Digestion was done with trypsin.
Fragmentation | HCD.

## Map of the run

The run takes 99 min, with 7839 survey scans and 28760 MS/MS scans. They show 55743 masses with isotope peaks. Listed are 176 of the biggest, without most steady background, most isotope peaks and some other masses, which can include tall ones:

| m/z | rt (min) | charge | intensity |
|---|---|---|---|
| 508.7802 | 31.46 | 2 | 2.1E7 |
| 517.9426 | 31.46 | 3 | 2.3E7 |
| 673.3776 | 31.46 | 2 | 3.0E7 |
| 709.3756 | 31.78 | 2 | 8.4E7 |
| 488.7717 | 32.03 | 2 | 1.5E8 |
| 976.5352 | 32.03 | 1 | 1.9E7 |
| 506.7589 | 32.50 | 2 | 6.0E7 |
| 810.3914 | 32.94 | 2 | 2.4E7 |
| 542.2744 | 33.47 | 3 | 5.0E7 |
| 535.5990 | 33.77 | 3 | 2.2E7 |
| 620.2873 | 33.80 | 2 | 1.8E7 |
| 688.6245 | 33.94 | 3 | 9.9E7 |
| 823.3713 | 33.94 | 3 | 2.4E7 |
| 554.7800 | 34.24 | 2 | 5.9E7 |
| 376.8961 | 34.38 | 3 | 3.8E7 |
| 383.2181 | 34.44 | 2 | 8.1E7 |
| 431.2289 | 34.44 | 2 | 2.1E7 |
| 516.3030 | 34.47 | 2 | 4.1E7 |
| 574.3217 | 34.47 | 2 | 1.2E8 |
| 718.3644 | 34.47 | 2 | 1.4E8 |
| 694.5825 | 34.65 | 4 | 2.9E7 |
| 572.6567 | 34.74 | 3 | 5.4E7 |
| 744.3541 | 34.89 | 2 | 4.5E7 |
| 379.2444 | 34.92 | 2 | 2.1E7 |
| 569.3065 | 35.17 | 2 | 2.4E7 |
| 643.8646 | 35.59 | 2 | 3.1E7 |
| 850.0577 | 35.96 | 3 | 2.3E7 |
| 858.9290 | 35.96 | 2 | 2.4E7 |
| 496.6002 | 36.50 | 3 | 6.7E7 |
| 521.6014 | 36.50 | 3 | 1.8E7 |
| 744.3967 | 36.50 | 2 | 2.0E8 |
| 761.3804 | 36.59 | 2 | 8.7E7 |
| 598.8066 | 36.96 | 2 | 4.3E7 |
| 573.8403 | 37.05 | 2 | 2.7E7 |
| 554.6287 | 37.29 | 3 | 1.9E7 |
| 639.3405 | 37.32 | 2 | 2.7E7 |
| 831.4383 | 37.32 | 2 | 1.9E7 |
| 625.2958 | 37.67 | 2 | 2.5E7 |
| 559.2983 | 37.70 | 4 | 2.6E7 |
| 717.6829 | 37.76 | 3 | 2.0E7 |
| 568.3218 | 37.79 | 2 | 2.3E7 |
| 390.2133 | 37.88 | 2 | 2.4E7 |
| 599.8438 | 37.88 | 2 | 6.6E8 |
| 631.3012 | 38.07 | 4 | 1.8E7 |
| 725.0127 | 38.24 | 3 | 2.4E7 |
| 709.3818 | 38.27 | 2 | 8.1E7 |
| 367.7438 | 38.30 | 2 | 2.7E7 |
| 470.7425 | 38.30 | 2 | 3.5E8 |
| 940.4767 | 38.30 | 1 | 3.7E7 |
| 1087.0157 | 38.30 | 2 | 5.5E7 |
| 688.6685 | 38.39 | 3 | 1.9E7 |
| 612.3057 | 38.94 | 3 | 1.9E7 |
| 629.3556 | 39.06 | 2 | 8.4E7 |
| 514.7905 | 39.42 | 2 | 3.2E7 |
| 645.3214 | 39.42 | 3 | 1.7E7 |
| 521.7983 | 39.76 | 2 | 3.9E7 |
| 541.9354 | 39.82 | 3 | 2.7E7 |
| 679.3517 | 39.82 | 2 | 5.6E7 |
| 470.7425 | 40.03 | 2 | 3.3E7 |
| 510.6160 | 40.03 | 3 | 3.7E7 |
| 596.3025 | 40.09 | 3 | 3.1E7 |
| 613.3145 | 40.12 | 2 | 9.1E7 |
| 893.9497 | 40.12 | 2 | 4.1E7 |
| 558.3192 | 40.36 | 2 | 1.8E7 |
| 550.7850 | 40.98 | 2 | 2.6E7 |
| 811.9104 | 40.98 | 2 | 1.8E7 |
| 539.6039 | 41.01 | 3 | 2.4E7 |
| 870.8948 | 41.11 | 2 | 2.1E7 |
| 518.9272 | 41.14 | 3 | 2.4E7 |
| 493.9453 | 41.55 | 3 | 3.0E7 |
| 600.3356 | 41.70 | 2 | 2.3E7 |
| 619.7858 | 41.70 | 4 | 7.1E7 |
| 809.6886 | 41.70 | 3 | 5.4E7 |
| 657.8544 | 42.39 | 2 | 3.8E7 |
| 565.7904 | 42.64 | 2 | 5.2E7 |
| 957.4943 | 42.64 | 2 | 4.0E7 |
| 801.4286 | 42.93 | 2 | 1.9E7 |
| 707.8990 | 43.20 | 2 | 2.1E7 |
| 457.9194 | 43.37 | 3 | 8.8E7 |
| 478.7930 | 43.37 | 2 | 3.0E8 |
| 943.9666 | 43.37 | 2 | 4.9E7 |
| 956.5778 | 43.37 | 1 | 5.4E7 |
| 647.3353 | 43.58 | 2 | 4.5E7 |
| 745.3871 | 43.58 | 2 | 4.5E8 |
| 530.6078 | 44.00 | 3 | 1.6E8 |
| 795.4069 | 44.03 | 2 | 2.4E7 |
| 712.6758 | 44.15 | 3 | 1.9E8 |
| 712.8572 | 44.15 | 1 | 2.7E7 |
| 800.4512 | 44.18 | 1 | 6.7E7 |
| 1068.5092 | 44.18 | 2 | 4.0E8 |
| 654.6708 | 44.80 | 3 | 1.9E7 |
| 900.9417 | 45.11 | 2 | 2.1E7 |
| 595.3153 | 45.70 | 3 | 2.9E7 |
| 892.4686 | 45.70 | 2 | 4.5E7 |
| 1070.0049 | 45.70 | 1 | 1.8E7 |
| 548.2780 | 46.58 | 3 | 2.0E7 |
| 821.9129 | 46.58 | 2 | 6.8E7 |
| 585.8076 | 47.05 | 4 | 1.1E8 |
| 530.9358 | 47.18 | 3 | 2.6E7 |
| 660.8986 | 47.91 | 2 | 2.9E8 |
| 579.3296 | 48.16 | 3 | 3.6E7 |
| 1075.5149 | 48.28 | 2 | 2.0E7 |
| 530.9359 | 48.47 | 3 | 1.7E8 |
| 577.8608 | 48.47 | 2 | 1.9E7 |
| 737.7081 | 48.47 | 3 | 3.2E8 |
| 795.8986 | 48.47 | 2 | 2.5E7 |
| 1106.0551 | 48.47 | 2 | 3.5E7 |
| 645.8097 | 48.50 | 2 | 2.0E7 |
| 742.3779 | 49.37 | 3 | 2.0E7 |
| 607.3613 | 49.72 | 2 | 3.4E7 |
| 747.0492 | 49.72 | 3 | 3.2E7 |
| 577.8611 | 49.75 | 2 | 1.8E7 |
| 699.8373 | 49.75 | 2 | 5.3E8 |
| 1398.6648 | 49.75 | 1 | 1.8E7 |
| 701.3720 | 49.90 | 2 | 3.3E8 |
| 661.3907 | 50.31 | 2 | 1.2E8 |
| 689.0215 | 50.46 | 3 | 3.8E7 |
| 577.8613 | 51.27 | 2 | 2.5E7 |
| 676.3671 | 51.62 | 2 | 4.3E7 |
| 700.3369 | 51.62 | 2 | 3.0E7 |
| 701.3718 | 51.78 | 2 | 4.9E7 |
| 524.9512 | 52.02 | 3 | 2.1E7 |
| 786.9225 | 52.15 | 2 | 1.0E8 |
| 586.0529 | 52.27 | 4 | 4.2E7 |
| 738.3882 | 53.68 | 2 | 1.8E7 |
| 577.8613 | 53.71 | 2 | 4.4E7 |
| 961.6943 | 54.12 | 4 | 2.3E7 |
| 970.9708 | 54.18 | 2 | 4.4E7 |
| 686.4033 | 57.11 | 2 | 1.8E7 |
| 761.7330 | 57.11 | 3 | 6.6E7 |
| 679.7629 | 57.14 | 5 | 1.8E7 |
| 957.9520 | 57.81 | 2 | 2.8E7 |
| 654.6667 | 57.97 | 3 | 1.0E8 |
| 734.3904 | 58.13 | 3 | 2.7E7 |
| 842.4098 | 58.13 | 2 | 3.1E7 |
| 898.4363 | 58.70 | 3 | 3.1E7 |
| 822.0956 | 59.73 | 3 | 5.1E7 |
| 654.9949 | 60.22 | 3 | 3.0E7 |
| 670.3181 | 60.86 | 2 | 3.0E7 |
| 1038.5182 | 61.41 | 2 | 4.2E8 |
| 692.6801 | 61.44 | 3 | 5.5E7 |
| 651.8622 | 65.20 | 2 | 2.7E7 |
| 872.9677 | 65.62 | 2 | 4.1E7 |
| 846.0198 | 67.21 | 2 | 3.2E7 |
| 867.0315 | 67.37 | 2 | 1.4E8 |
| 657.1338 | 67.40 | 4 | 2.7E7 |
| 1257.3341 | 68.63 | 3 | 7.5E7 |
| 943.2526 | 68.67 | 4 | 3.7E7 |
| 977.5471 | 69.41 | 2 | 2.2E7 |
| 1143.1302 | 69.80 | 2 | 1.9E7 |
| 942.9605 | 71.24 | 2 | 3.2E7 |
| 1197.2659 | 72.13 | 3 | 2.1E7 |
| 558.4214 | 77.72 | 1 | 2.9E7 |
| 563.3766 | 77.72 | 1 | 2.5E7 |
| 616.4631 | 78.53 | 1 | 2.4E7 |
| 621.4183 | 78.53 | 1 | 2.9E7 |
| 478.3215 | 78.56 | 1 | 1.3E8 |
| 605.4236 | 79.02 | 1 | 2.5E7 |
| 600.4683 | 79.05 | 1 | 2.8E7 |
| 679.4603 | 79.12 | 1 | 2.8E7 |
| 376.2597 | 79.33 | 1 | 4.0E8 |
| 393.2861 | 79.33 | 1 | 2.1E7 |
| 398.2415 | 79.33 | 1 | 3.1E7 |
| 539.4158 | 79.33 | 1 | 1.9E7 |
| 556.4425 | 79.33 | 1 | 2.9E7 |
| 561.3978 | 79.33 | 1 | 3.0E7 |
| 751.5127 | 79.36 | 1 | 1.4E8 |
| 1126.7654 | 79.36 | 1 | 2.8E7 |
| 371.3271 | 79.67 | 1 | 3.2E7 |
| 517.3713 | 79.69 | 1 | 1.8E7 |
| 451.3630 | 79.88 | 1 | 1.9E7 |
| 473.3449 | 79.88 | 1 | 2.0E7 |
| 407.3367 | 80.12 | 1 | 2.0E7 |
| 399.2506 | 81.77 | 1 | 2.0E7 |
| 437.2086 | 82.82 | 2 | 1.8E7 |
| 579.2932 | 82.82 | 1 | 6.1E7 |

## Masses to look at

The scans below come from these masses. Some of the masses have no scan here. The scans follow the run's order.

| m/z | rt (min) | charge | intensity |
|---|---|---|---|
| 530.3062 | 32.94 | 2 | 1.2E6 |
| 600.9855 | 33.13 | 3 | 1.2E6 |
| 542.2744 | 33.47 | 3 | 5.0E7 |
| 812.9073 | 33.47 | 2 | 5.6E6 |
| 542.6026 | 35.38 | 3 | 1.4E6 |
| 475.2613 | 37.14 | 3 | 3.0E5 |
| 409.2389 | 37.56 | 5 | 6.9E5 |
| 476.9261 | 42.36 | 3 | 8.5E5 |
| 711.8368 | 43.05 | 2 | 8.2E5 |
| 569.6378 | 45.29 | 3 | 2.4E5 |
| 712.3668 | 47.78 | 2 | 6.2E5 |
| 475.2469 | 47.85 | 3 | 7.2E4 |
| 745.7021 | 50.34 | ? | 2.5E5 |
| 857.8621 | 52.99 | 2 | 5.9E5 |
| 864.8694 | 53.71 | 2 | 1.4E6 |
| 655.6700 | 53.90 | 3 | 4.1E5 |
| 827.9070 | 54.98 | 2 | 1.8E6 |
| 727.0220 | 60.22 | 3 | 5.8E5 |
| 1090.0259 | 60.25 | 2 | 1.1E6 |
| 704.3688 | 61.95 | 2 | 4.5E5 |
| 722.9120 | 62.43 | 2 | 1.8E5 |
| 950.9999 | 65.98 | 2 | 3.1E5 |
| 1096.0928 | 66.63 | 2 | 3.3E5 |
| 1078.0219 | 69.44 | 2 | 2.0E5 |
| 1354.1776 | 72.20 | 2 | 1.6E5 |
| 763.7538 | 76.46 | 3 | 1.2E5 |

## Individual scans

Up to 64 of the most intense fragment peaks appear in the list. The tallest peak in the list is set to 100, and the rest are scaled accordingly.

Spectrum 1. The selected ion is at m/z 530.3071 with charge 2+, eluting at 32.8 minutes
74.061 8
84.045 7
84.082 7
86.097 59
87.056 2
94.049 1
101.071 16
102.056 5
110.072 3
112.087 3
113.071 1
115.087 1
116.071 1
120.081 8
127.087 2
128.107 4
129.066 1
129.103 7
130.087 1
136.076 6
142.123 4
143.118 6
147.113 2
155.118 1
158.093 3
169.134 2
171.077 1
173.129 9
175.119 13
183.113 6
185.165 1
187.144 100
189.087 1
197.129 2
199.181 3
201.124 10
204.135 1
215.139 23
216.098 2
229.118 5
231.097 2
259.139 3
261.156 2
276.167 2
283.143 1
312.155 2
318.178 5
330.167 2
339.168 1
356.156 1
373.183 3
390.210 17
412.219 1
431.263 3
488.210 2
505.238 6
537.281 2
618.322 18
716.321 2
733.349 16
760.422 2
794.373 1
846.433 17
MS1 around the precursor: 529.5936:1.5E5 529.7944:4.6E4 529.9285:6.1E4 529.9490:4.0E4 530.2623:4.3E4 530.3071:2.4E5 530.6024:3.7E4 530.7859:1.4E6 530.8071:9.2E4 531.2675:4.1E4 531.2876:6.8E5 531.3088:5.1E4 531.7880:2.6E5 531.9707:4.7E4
ID: VTVTEVLGGGK - 99%
Ion assignments: imm(T) at 74.061 | imm(E-18) at 84.045 | imm(K-17) at 84.082 | imm(L/I) at 86.097 | imm(E) at 102.056 | y1-18 at 129.103 | y1-17 at 130.087 | y1 at 147.113 | a2 at 173.129 | b2-18 at 183.113 | b2 at 201.124 | y2 at 204.135 | y3 at 261.156 | internal VTE-18 at 312.155 | y4 at 318.178 | internal VTE at 330.167 | y5 at 431.263 | y8 at 760.422
Probably mixed in: TLLDIDNTR (2+), giving y1 at 175.119 | b2 at 215.139 | y2 at 276.167 | y3 at 390.210 | y4 at 505.238 | y5 at 618.322 | y6 at 733.349 | y7 at 846.433

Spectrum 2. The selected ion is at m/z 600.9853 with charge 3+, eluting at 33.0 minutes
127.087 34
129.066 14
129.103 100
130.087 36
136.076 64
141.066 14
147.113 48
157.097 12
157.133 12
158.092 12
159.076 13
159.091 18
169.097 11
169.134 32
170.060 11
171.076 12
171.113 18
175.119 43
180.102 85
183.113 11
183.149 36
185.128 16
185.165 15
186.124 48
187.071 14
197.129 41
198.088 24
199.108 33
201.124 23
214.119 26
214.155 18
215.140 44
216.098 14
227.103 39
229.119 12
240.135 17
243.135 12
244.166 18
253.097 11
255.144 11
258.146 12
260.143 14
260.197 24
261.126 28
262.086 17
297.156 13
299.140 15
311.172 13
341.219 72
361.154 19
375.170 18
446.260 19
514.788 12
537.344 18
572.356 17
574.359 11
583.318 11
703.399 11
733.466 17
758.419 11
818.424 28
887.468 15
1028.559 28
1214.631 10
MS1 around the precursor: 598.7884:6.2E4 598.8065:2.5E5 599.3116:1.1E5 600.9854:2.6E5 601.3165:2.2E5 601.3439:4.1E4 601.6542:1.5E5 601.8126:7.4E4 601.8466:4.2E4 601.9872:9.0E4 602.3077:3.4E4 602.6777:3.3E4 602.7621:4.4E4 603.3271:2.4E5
ID: IM[Oxidation]NVIGEPIDEKGELK - 99%
Ion assignments: y1-18 at 129.103 | y1-17 at 130.087 | y1 at 147.113 | b2-64 at 197.129 | y2 at 260.197 | b2 at 261.126 | b3-64 at 311.172 | b3 at 375.170 | y4 at 446.260 | y9^2 at 514.788 | y5 at 574.359 | y6 at 703.399 | y7 at 818.424 | y9 at 1028.559 | y11 at 1214.631

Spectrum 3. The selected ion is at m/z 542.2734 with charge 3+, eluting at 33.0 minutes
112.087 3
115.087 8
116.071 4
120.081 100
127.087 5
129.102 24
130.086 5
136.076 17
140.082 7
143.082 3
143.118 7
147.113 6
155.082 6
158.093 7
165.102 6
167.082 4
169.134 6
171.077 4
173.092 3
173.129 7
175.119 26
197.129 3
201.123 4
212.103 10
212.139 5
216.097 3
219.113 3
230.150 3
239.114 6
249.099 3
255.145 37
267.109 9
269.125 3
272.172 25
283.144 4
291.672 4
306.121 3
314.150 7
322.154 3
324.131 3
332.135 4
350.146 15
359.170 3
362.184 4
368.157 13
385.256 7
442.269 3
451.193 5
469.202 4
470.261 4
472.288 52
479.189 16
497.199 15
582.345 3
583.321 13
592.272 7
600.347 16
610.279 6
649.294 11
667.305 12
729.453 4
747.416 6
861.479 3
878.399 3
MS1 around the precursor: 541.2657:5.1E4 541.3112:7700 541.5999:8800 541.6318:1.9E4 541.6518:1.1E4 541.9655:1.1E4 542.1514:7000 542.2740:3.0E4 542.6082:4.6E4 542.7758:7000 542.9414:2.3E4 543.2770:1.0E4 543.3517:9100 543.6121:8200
ID: ETHELGPNFQSLPR - 99%
Ion assignments: imm(R-17) at 112.087 | imm(F) at 120.081 | internal GP-28 at 127.087 | internal GP at 155.082 | y1-17 at 158.093 | internal SL-28 at 173.129 | y1 at 175.119 | internal SL at 201.123 | internal PN at 212.103 | internal QS at 216.097 | internal TH at 239.114 | internal HE-18 at 249.099 | y2-17 at 255.145 | internal HE at 267.109 | internal GPN at 269.125 | y2 at 272.172 | y5-18^2 at 291.672 | b3-18 at 350.146 | internal PNF at 359.170 | b3 at 368.157 | y3 at 385.256 | a4 at 469.202 | y4 at 472.288 | b4-18 at 479.189 | b4 at 497.199 | y5-17 at 583.321 | b5-18 at 592.272 | y5 at 600.347 | b5 at 610.279 | b6-18 at 649.294 | b6 at 667.305 | y6 at 747.416 | b8 at 878.399

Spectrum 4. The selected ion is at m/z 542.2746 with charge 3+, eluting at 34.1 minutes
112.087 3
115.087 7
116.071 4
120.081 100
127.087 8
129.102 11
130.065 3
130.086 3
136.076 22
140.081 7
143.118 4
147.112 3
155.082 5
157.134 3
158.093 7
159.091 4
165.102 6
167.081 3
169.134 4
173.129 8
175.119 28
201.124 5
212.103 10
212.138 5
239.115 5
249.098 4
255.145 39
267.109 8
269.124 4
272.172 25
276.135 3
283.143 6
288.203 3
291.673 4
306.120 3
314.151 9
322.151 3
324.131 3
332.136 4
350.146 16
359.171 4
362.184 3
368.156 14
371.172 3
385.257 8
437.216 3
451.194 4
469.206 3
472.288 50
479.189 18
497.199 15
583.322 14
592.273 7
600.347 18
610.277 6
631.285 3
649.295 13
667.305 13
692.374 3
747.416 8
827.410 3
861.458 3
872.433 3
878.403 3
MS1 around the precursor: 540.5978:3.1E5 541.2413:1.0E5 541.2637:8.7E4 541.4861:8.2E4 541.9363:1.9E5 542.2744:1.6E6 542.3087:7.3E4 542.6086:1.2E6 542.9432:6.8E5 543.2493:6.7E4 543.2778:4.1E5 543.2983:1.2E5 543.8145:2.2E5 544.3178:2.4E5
The same precursor as scan 3. Recurring here: that scan's b6, b8, y1, y2, y3, y4, y5 and y6.
ID: ETHELGPNFQSLPR - 99%
Ion assignments: imm(R-17) at 112.087 | imm(F) at 120.081 | internal GP-28 at 127.087 | internal GP at 155.082 | y1-17 at 158.093 | internal SL-28 at 173.129 | y1 at 175.119 | internal SL at 201.124 | internal PN at 212.103 | internal TH at 239.115 | internal HE-18 at 249.098 | y2-17 at 255.145 | internal HE at 267.109 | internal GPN at 269.124 | y2 at 272.172 | internal FQ at 276.135 | y5-18^2 at 291.673 | b3-18 at 350.146 | internal PNF at 359.171 | b3 at 368.156 | y3 at 385.257 | internal HELG at 437.216 | a4 at 469.206 | y4 at 472.288 | b4-18 at 479.189 | b4 at 497.199 | y5-17 at 583.322 | b5-18 at 592.273 | y5 at 600.347 | b6-18 at 649.295 | b6 at 667.305 | y6 at 747.416 | y7 at 861.458 | b8 at 878.403

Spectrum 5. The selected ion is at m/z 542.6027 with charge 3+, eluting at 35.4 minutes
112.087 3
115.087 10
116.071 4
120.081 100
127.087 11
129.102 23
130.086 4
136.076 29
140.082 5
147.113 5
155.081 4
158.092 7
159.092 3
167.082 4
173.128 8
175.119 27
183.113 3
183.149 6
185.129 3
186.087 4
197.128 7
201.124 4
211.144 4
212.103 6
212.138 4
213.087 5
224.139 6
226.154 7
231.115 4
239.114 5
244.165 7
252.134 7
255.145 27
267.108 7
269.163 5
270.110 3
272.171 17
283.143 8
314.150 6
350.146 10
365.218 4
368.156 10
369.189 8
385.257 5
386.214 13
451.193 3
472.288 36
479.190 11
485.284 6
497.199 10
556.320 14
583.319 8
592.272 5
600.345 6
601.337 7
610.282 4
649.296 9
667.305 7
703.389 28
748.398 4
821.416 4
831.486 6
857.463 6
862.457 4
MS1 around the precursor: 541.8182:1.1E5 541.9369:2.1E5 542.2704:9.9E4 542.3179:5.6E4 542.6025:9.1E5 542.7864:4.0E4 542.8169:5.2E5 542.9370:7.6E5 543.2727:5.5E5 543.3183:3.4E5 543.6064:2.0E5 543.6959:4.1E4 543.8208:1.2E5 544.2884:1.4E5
Relative to scan 4, the neutral mass is about 0.98 Da heavier. Recurring here: scan 4's b3, b4, b6, y1, y2, y3 and y4. Shifted by that mass: that scan's y5 to 601.337, y6 to 748.398.
ID: ETHELGPNFQ[Deamidated]SLPR - 75%; else ETHELGPN[Deamidated]FQSLPR - 20%
These differ only in where the modification sits.
Ion assignments (top candidate): imm(R-17) at 112.087 | imm(F) at 120.081 | internal GP-28 at 127.087 | internal GP at 155.081 | y1-17 at 158.092 | internal SL-28 at 173.128 | y1 at 175.119 | internal SL-18 at 183.113 | internal LP-28 at 183.149 | internal SL at 201.124 | internal LP at 211.144 | internal PN at 212.103 | b2-18 at 213.087 | internal TH at 239.114 | y2-17 at 255.145 | internal HE at 267.108 | y2 at 272.171 | b3-18 at 350.146 | b3 at 368.156 | y3 at 385.257 | y4 at 472.288 | b4-18 at 479.190 | b4 at 497.199 | y5-18 at 583.319 | b5-18 at 592.272 | y5 at 601.337 | b5 at 610.282 | b6-18 at 649.296 | b6 at 667.305 | y6 at 748.398

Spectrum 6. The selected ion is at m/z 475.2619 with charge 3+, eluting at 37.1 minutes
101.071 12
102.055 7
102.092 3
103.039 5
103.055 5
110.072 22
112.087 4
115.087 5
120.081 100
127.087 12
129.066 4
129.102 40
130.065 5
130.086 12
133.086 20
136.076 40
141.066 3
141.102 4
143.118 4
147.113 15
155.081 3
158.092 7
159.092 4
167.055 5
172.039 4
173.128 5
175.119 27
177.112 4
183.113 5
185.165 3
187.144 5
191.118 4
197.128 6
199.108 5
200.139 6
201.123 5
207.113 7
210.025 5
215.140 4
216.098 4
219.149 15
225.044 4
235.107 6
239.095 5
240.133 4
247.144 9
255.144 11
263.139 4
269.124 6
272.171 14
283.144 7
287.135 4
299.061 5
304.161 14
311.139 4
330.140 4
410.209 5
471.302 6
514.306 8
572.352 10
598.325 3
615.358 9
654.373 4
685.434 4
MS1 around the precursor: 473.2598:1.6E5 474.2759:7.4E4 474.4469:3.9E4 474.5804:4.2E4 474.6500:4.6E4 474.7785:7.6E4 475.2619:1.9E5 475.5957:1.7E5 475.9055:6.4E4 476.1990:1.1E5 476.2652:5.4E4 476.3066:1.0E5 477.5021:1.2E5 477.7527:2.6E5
ID: VFYASQLTAK[Carbamyl]PR - 40%; else VFYASQITAK[Carbamyl]PR - 40%
The I/L forms fit the peaks equally well.
Ion assignments (top candidate): imm(Q) at 101.071 | imm(R-17) at 112.087 | imm(F) at 120.081 | imm(Y) at 136.076 | y1-17 at 158.092 | y1 at 175.119 | internal LT-28 at 187.144 | internal LT-18 at 197.128 | internal YA-28 at 207.113 | internal LT at 215.140 | internal SQ at 216.098 | a2 at 219.149 | internal YA at 235.107 | b2 at 247.144 | y2-17 at 255.144 | internal ASQ-18 at 269.124 | y2 at 272.171 | internal FY-28 at 283.144 | internal ASQ at 287.135 | internal FY at 311.139 | b3 at 410.209 | y4 at 514.306 | y5-17 at 598.325 | y5 at 615.358

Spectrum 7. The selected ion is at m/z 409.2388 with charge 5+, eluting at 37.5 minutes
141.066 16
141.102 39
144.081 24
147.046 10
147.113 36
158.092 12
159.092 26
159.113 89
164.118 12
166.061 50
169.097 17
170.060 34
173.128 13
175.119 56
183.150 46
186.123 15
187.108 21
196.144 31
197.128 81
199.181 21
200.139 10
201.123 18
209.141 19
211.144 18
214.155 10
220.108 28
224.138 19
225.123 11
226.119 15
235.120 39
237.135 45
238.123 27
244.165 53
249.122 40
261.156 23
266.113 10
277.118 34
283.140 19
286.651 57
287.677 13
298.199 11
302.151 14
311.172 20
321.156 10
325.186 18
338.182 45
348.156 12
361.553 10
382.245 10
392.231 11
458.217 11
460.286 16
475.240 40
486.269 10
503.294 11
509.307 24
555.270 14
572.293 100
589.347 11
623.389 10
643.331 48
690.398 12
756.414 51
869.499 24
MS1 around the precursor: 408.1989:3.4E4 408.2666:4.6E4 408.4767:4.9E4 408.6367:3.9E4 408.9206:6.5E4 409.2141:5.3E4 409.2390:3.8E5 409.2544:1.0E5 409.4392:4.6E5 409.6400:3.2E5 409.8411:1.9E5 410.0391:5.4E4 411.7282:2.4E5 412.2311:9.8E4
ID: QLSVVHPINK[Carbamidomethyl]LLAPHYR - 25%; else QLSVVH[Carbamidomethyl]PINKLLAPHYR - 15%
These differ only in where the modification sits.
Ion assignments (top candidate): y1-17 at 158.092 | y1 at 175.119 | a2 at 214.155 | b2-18 at 224.138 | b2-17 at 225.123 | y3^2 at 238.123 | y4^2 at 286.651 | b3-18 at 311.172 | y2-17 at 321.156 | internal PIN at 325.186 | y2 at 338.182 | y3-17 at 458.217 | y3 at 475.240 | b9-17^2 at 486.269 | b5-18 at 509.307 | y4-17 at 555.270 | y4 at 572.293 | internal PINK[Carbamidomethyl]L at 623.389 | y5 at 643.331 | y6 at 756.414 | y7 at 869.499

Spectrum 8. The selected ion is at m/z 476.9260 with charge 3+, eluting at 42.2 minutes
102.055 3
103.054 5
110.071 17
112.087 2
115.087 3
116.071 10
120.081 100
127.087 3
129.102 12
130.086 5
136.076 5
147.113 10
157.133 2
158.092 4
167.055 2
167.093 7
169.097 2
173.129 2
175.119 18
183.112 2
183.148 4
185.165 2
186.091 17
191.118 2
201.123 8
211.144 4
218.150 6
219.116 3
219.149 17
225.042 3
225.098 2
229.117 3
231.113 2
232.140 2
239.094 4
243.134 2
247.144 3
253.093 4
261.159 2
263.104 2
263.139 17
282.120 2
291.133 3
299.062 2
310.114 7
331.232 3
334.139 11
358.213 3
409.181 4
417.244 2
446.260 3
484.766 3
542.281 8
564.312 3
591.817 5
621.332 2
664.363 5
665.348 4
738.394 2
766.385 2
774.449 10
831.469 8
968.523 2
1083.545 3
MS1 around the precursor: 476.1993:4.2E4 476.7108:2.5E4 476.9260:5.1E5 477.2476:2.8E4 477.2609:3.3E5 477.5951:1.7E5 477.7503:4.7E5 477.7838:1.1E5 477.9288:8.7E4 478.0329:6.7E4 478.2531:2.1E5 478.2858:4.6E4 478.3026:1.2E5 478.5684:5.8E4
ID: VFVDH[Carbamidomethyl]PLFLER - 70%
Ion assignments: imm(E) at 102.055 | imm(H) at 110.071 | imm(R-17) at 112.087 | imm(F) at 120.081 | y1-17 at 158.092 | y1 at 175.119 | internal PL-28 at 183.148 | internal PL at 211.144 | a2 at 219.149 | internal LE at 243.134 | b2 at 247.144 | internal LF at 261.159 | internal DH[Carbamidomethyl]-28 at 282.120 | internal DH[Carbamidomethyl] at 310.114 | internal PLF at 358.213 | internal VDH[Carbamidomethyl] at 409.181 | y3 at 417.244 | y7^2 at 484.766 | y8^2 at 542.281 | y4 at 564.312 | y9^2 at 591.817 | y10^2 at 665.348 | y6 at 774.449 | y7 at 968.523 | y8 at 1083.545

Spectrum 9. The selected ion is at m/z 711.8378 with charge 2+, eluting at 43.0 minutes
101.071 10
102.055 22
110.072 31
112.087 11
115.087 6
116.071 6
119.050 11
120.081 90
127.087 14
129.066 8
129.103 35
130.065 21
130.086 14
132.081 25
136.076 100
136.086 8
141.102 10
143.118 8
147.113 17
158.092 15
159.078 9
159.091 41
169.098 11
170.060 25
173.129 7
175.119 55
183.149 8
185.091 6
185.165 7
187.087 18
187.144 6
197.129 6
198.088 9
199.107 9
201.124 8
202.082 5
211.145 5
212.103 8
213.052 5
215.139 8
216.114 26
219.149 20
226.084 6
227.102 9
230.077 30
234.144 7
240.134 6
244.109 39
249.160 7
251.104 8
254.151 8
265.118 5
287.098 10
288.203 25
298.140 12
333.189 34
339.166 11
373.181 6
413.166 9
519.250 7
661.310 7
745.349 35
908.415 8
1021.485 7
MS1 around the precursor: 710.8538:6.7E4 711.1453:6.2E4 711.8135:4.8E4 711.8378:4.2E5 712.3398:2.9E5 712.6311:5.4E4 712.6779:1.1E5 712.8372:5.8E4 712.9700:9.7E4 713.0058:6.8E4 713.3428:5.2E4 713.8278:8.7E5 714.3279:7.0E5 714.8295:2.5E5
ID: GWASLYPEADASR - 95%
Ion assignments: imm(E) at 102.055 | imm(R-17) at 112.087 | imm(Y) at 136.076 | y1-17 at 158.092 | imm(W) at 159.091 | y1 at 175.119 | a2 at 216.114 | b2 at 244.109 | internal PEA at 298.140 | y3 at 333.189 | y7^2 at 373.181 | internal PEAD at 413.166 | y5 at 519.250 | y7 at 745.349 | y8 at 908.415 | y9 at 1021.485

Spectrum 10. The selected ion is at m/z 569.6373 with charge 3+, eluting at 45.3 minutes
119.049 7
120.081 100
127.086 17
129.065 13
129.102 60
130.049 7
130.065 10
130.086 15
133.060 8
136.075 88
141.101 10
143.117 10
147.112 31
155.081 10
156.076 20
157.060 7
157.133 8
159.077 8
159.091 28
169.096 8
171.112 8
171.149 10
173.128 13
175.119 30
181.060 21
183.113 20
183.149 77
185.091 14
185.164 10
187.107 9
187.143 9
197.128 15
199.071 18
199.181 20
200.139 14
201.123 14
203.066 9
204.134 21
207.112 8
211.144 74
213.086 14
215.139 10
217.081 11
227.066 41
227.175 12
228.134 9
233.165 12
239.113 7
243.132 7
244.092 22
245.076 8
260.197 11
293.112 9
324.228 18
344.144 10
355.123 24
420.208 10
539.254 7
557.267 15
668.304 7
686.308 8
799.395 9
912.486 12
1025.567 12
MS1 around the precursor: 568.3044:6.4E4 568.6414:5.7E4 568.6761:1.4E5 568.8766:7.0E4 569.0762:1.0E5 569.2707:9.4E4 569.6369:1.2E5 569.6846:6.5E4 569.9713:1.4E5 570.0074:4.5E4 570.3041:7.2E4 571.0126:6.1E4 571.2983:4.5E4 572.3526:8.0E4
ID: EDQVPLIIIQ[Deamidated]HTDGK - 99%
Ion assignments: y1-18 at 129.102 | y1-17 at 130.086 | y1 at 147.112 | y2-17 at 187.107 | y2 at 204.134 | a2 at 217.081 | b2-18 at 227.066 | b2 at 245.076 | internal PLI at 324.228 | b3-18 at 355.123 | y4 at 420.208 | y5-18 at 539.254 | y5 at 557.267 | y6-18 at 668.304 | y6 at 686.308 | y7 at 799.395 | y8 at 912.486 | y9 at 1025.567

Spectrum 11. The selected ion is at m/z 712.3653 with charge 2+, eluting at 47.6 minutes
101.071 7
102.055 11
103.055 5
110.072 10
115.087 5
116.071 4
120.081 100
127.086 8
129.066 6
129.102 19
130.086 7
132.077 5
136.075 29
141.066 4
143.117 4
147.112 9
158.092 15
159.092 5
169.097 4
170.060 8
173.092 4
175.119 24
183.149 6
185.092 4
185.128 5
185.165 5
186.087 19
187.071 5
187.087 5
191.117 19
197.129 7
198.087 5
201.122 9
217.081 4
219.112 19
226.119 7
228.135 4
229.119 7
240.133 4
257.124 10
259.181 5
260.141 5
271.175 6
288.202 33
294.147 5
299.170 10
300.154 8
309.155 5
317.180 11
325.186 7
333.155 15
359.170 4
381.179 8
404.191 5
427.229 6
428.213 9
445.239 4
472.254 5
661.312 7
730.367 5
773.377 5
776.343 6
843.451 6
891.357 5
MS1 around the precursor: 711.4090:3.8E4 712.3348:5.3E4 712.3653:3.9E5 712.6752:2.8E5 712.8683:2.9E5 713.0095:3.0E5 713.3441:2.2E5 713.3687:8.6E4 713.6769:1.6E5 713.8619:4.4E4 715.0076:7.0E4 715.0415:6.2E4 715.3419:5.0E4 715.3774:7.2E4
ID: FANALLDAVQSM[Oxidation]K - 99%
Ion assignments: imm(Q) at 101.071 | imm(F) at 120.081 | y1-18 at 129.102 | y1-17 at 130.086 | y1 at 147.112 | a2 at 191.117 | b2 at 219.112 | internal ANA at 257.124 | y2 at 294.147 | internal NAL at 299.170 | internal LDA at 300.154 | y3-64 at 317.180 | b3 at 333.155 | y3 at 381.179 | b4 at 404.191 | y4-64 at 445.239 | y7-64 at 730.367 | y8-64 at 843.451

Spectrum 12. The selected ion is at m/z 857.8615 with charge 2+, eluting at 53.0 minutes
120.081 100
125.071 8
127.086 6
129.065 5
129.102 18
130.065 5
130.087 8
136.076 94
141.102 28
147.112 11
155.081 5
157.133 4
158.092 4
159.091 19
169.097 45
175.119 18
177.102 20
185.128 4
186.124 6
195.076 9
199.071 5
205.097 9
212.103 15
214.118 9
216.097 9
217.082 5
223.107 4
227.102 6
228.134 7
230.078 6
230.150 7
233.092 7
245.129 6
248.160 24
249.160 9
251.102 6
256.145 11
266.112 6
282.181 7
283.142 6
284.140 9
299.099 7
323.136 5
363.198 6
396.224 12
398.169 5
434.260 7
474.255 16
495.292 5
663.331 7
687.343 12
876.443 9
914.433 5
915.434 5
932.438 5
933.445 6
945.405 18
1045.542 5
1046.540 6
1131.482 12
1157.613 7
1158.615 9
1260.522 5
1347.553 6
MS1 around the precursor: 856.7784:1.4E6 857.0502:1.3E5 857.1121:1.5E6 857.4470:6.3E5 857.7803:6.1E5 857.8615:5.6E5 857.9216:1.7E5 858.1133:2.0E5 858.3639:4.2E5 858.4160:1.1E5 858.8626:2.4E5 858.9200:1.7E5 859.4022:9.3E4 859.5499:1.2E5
ID: GFYSEWSSC[Carbamidomethyl]TFSTR - 99%
Ion assignments: imm(F) at 120.081 | imm(Y) at 136.076 | y1-17 at 158.092 | imm(W) at 159.091 | y1 at 175.119 | a2 at 177.102 | internal SE-18 at 199.071 | b2 at 205.097 | internal SE at 217.082 | internal YS-28 at 223.107 | internal YS-18 at 233.092 | internal YS at 251.102 | y3 at 363.198 | internal FYS at 398.169 | y8 at 945.405 | y9 at 1131.482 | y10 at 1260.522 | y11 at 1347.553

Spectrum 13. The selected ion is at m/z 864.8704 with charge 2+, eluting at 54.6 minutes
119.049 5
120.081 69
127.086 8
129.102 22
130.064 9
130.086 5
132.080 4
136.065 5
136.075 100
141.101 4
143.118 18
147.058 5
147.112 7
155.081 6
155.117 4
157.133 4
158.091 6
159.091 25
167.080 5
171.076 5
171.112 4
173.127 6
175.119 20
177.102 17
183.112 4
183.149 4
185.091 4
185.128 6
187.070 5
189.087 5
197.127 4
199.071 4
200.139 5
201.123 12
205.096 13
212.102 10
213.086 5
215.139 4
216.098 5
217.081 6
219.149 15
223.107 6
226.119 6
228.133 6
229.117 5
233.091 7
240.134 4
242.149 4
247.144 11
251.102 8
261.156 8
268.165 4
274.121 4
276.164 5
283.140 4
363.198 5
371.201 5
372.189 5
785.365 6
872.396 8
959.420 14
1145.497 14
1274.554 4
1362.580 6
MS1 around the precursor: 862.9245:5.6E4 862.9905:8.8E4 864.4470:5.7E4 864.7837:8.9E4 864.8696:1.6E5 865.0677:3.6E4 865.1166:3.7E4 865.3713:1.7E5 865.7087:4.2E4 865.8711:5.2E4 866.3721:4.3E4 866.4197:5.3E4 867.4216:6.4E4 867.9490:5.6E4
Compared with scan 12, this peptide measures about 14.02 Da heavier. The peaks in common include scan 12's b2, y1 and y3. Shifted by that mass: scan 12's y8 to 959.420, y9 to 1145.497, y10 to 1274.554.
ID: GFYSEWSSC[Propionamide]TFSTR - 70%
Ion assignments: imm(F) at 120.081 | imm(Y) at 136.075 | y1-17 at 158.091 | imm(W) at 159.091 | internal ST-18 at 171.076 | y1 at 175.119 | a2 at 177.102 | internal ST at 189.087 | internal SE-18 at 199.071 | b2 at 205.096 | internal SE at 217.081 | internal YS-28 at 223.107 | internal YS-18 at 233.091 | internal YS at 251.102 | y2 at 276.164 | y3 at 363.198 | y6 at 785.365 | y7 at 872.396 | y8 at 959.420 | y9 at 1145.497 | y10 at 1274.554

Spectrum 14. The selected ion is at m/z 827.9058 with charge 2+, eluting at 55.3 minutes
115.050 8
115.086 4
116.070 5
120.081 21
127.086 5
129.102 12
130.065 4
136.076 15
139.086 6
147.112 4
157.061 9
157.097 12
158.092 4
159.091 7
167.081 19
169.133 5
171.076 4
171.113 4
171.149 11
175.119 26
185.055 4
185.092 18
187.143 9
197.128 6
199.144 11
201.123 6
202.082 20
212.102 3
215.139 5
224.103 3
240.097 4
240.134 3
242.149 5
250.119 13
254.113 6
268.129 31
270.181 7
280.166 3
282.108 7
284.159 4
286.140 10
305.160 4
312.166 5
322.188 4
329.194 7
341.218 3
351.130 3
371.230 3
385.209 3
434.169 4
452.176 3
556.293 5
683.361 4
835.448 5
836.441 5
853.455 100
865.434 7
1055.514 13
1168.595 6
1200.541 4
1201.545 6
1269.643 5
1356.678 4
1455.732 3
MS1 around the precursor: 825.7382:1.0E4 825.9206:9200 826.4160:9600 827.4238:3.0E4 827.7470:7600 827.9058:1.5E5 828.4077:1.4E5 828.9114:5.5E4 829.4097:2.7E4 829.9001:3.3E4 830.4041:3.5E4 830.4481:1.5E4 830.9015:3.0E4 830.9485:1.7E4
ID: SNPSTLSDPSLSFFR - 99%
Ion assignments: imm(F) at 120.081 | internal PS-28 at 157.097 | y1-17 at 158.092 | internal PS-18 at 167.081 | y1 at 175.119 | b2-17 at 185.055 | internal PS at 185.092 | internal TL-28 at 187.143 | internal TL-18 at 197.128 | internal LS at 201.123 | b2 at 202.082 | internal NP at 212.102 | internal TL at 215.139 | internal PST-18 at 268.129 | b3-17 at 282.108 | internal PST at 286.140 | y2-17 at 305.160 | y2 at 322.188 | internal PSLS at 385.209 | y4 at 556.293 | y7-18 at 835.448 | y7 at 853.455 | y9 at 1055.514 | y10 at 1168.595 | y11 at 1269.643 | y12 at 1356.678

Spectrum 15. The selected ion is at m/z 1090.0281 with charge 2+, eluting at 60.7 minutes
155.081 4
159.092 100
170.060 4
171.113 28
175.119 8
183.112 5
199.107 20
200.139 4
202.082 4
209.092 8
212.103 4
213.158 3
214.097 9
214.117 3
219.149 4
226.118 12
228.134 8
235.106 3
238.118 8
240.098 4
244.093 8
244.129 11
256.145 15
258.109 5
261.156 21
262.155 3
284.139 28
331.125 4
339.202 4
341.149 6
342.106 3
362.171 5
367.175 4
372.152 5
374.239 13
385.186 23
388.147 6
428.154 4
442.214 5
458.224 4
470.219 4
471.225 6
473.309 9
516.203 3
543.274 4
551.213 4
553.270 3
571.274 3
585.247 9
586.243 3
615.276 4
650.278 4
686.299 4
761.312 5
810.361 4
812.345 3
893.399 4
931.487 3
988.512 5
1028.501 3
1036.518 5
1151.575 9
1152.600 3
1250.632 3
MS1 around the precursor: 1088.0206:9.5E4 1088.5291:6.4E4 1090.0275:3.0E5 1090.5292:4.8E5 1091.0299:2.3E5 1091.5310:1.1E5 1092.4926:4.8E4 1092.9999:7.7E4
ID: TPWWDGSVVYGSNEQVLNK - 99%
Ion assignments: imm(W) at 159.092 | a2 at 171.113 | b2 at 199.107 | internal QV-28 at 200.139 | internal SN at 202.082 | internal VL at 213.158 | internal QV at 228.134 | internal EQ-18 at 240.098 | internal NE at 244.093 | y2-17 at 244.129 | internal PW-28 at 256.145 | internal EQ at 258.109 | y2 at 261.156 | internal PW at 284.139 | internal SNE at 331.125 | b3-18 at 367.175 | internal NEQ at 372.152 | y3 at 374.239 | b3 at 385.186 | internal GSNE at 388.147 | internal PWW at 470.219 | internal NEQV at 471.225 | y4 at 473.309 | a4 at 543.274 | b4 at 571.274 | internal PWWD at 585.247 | b5 at 686.299 | b7-18 at 812.345 | y8 at 931.487 | y9 at 988.512 | b9 at 1028.501 | y10 at 1151.575 | y11 at 1250.632

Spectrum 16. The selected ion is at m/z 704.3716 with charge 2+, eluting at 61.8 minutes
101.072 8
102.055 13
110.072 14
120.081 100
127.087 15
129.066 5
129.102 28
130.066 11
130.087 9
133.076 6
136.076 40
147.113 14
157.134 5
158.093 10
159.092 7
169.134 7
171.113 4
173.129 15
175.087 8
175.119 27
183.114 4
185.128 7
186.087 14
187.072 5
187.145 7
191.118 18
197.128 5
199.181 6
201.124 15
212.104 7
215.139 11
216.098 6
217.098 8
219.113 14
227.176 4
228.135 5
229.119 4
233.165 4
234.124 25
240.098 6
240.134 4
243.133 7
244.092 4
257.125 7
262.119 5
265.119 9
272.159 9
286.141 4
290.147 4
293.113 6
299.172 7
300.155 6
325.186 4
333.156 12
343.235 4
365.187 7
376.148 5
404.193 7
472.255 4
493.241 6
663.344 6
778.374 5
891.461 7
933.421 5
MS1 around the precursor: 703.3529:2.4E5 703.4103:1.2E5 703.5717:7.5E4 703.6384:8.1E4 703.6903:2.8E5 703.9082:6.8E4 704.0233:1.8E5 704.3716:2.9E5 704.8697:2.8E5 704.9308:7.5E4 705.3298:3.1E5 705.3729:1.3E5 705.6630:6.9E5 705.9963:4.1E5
Against scan 11, the neutral mass is about 15.99 Da lighter. Shared peaks include that scan's b2, b3, b4 and y1. Shifted by that mass: scan 11's y3 to 365.187.
ID: FANALLDAVQSMK - 99%
Ion assignments: imm(Q) at 101.072 | imm(F) at 120.081 | y1-18 at 129.102 | y1-17 at 130.087 | y1 at 147.113 | a2 at 191.118 | b2 at 219.113 | internal ANA at 257.125 | internal DAV at 286.141 | internal NAL at 299.172 | internal LDA at 300.155 | b3 at 333.156 | y3 at 365.187 | b4 at 404.193 | y4 at 493.241 | y6 at 663.344 | y7 at 778.374 | y8 at 891.461

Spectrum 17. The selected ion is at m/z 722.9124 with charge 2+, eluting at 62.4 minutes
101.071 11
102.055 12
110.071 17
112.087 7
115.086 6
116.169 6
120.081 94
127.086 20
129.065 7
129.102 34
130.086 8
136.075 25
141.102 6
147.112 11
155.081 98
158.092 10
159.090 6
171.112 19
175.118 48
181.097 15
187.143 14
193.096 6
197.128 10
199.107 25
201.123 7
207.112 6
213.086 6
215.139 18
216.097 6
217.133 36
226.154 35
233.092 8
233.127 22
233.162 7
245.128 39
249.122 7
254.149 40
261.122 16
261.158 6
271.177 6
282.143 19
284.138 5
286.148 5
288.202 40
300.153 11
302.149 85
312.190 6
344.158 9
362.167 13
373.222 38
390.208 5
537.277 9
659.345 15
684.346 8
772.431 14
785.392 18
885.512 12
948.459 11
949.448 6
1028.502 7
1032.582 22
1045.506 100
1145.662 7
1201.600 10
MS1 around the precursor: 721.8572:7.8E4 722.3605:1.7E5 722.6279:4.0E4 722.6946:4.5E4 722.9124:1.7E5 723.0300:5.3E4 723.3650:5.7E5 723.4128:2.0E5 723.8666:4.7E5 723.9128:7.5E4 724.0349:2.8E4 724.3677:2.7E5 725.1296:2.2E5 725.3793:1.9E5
ID: TPTIFLLGAQDLR - 99%
Ion assignments: imm(Q) at 101.071 | imm(R-17) at 112.087 | imm(F) at 120.081 | y1-17 at 158.092 | a2 at 171.112 | y1 at 175.118 | b2-18 at 181.097 | b2 at 199.107 | y2-17 at 271.177 | b3-18 at 282.143 | y2 at 288.202 | b3 at 300.153 | internal PTI at 312.190 | y6 at 659.345 | y7 at 772.431 | y8 at 885.512 | y9 at 1032.582 | y10 at 1145.662

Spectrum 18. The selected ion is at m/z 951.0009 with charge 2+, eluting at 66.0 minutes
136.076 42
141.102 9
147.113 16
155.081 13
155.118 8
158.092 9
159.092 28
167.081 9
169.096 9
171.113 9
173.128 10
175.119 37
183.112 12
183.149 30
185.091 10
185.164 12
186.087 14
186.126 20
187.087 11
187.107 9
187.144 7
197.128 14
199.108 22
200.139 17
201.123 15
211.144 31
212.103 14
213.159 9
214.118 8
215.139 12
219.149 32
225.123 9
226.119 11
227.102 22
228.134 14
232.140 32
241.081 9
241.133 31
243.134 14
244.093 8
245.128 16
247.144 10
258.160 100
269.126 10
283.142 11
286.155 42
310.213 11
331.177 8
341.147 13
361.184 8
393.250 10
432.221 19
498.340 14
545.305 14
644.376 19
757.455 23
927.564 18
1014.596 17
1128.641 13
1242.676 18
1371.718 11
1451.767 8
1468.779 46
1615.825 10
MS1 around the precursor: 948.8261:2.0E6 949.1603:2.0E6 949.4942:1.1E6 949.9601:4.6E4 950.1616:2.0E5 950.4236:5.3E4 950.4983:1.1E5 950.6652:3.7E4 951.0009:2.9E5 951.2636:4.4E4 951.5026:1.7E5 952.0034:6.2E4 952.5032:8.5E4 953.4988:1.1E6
ID: WVFPENNSGIIVLAEGR - 99%
Ion assignments: y1-17 at 158.092 | imm(W) at 159.092 | internal GI at 171.113 | y1 at 175.119 | internal IV-28 at 185.164 | internal PE-28 at 199.108 | internal IV at 213.159 | internal VF-28 at 219.149 | internal PE at 227.102 | y2 at 232.140 | internal EN at 244.093 | internal FP at 245.128 | internal VF at 247.144 | a2 at 258.160 | b2 at 286.155 | internal PEN at 341.147 | y3 at 361.184 | y4 at 432.221 | y5 at 545.305 | y6 at 644.376 | y7 at 757.455 | y9 at 927.564 | y10 at 1014.596 | y11 at 1128.641 | y12 at 1242.676 | y13 at 1371.718 | b13-18 at 1451.767 | y14 at 1468.779

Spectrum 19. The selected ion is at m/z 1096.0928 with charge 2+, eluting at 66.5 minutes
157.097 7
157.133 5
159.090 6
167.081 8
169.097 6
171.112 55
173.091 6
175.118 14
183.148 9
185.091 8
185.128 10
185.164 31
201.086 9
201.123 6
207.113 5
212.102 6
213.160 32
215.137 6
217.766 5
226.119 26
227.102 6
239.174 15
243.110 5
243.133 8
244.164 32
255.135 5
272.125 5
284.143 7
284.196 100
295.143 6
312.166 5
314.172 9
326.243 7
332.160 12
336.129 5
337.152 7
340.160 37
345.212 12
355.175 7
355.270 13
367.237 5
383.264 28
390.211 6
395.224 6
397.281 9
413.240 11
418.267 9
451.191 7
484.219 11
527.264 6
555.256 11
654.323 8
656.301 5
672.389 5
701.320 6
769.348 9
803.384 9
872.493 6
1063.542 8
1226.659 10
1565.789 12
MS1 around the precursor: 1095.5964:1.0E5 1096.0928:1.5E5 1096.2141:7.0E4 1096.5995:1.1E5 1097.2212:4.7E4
ID: AVLVLEPQNPWAEAVDITPK via the M+1 peak - 85%
Ion assignments: imm(W) at 159.090 | b2 at 171.112 | y2 at 244.164 | internal AEA at 272.125 | b3 at 284.196 | internal LVL at 326.243 | internal PQN at 340.160 | y3 at 345.212 | internal PWA at 355.175 | a4 at 355.270 | b4 at 383.264 | internal PWAE at 484.219 | internal PWAEA at 555.256 | internal PWAEAV at 654.323 | y6 at 672.389 | y14 at 1565.789

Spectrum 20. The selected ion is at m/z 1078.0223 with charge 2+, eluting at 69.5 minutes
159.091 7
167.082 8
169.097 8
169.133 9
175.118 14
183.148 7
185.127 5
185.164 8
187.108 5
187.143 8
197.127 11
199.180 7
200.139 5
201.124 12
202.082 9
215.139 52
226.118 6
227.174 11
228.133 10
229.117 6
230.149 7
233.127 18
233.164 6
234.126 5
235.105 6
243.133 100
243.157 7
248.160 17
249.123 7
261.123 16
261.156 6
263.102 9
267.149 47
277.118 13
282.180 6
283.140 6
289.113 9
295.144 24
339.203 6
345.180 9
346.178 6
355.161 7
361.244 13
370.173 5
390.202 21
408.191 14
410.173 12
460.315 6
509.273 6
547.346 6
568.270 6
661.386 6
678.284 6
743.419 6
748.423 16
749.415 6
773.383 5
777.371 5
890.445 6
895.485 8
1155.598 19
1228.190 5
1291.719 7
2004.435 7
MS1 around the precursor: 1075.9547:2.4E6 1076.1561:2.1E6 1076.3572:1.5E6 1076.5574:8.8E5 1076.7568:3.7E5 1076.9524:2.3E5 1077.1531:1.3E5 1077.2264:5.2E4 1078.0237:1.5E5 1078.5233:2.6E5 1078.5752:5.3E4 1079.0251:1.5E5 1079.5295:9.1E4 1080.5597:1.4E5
ID: LEFFFDSNPYFSNSVLTK - 99%
Ion assignments: a2 at 215.139 | y2-18 at 230.149 | b2 at 243.133 | y2 at 248.160 | internal SNS at 289.113 | y3 at 361.244 | b3 at 390.202 | internal PYF at 408.191 | internal FFD at 410.173 | y4 at 460.315 | y5 at 547.346 | y6 at 661.386 | y7 at 748.423 | y8 at 895.485 | y10 at 1155.598

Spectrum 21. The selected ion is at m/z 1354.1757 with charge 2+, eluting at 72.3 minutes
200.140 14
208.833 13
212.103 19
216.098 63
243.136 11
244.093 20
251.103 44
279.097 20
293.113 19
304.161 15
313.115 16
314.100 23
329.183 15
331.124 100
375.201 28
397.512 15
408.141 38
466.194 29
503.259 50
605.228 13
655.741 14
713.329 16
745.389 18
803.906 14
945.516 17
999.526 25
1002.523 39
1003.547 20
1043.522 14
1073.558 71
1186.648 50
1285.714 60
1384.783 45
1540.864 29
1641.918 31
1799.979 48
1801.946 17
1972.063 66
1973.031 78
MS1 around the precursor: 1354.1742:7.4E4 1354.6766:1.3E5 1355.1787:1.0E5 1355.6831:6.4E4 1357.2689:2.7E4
ID: SQDYEIGDGTTGVVVLAGSLLEQAER - 99%
Ion assignments: b2 at 216.098 | internal EI at 243.136 | internal QD at 244.093 | internal DY-28 at 251.103 | internal DY at 279.097 | internal YE at 293.113 | y2 at 304.161 | b3-18 at 313.115 | b3-17 at 314.100 | internal LAGS at 329.183 | b3 at 331.124 | y3 at 375.201 | internal DYE at 408.141 | y4 at 503.259 | b5-18 at 605.228 | y6 at 745.389 | y8 at 945.516 | y9 at 1002.523 | y10 at 1073.558 | y11 at 1186.648 | y12 at 1285.714 | y13 at 1384.783 | y15 at 1540.864 | y16 at 1641.918 | y18 at 1799.979 | y20 at 1972.063

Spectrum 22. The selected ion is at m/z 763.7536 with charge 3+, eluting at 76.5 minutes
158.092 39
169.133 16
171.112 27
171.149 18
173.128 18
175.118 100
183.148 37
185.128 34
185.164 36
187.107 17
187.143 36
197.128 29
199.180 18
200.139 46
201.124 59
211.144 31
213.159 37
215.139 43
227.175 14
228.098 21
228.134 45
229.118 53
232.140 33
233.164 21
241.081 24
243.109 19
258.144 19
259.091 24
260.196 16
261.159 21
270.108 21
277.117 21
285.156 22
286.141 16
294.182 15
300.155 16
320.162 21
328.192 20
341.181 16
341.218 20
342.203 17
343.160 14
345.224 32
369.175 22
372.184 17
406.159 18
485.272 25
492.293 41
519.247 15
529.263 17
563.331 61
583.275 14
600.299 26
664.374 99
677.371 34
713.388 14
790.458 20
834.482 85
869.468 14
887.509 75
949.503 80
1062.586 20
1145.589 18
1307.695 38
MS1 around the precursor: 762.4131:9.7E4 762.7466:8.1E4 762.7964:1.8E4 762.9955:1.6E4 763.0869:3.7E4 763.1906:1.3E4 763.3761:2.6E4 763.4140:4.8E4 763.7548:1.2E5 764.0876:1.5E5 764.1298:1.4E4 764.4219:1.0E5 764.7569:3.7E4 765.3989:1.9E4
ID: GVIDSGINIIGSTLDGLTAFLGR - 99%
Ion assignments: y1-17 at 158.092 | y1 at 175.118 | y2 at 232.140 | internal SGI at 258.144 | internal GIN at 285.156 | internal LDG at 286.141 | internal TAF at 320.162 | y3-17 at 328.192 | internal INI at 341.218 | y3 at 345.224 | y4 at 492.293 | b6 at 529.263 | y5 at 563.331 | y6 at 664.374 | y8 at 834.482 | b9 at 869.468 | y9 at 949.503 | y10 at 1062.586 | y13 at 1307.695

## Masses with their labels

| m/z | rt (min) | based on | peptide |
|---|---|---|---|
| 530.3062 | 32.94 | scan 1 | VTVTEVLGGGK |
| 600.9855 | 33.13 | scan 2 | IM[Oxidation]NVIGEPIDEKGELK |
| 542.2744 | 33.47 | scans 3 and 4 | ETHELGPNFQSLPR |
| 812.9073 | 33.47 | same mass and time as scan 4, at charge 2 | ETHELGPNFQSLPR |
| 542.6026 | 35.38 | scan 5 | ETHELGPNFQ[Deamidated]SLPR (site uncertain) |
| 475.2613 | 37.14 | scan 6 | VFYASQLTAK[Carbamyl]PR (only a guess) |
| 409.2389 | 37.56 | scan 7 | QLSVVHPINK[Carbamidomethyl]LLAPHYR (only a guess) |
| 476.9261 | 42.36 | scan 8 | VFVDH[Carbamidomethyl]PLFLER (uncertain) |
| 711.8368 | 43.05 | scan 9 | GWASLYPEADASR |
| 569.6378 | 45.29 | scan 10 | EDQVPLIIIQ[Deamidated]HTDGK |
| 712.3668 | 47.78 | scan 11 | FANALLDAVQSM[Oxidation]K |
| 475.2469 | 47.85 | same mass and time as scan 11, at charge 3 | FANALLDAVQSM[Oxidation]K |
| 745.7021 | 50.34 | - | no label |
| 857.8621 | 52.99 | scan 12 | GFYSEWSSC[Carbamidomethyl]TFSTR |
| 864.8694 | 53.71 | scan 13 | GFYSEWSSC[Propionamide]TFSTR (uncertain) |
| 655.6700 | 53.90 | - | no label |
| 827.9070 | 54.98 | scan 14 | SNPSTLSDPSLSFFR |
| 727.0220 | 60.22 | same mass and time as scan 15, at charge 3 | TPWWDGSVVYGSNEQVLNK |
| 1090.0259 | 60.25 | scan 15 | TPWWDGSVVYGSNEQVLNK |
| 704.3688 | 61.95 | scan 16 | FANALLDAVQSMK |
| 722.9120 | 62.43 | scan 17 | TPTIFLLGAQDLR |
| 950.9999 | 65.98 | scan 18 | WVFPENNSGIIVLAEGR |
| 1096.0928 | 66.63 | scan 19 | AVLVLEPQNPWAEAVDITPK via the M+1 peak |
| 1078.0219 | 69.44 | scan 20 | LEFFFDSNPYFSNSVLTK |
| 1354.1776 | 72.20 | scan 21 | SQDYEIGDGTTGVVVLAGSLLEQAER |
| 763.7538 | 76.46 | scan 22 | GVIDSGINIIGSTLDGLTAFLGR |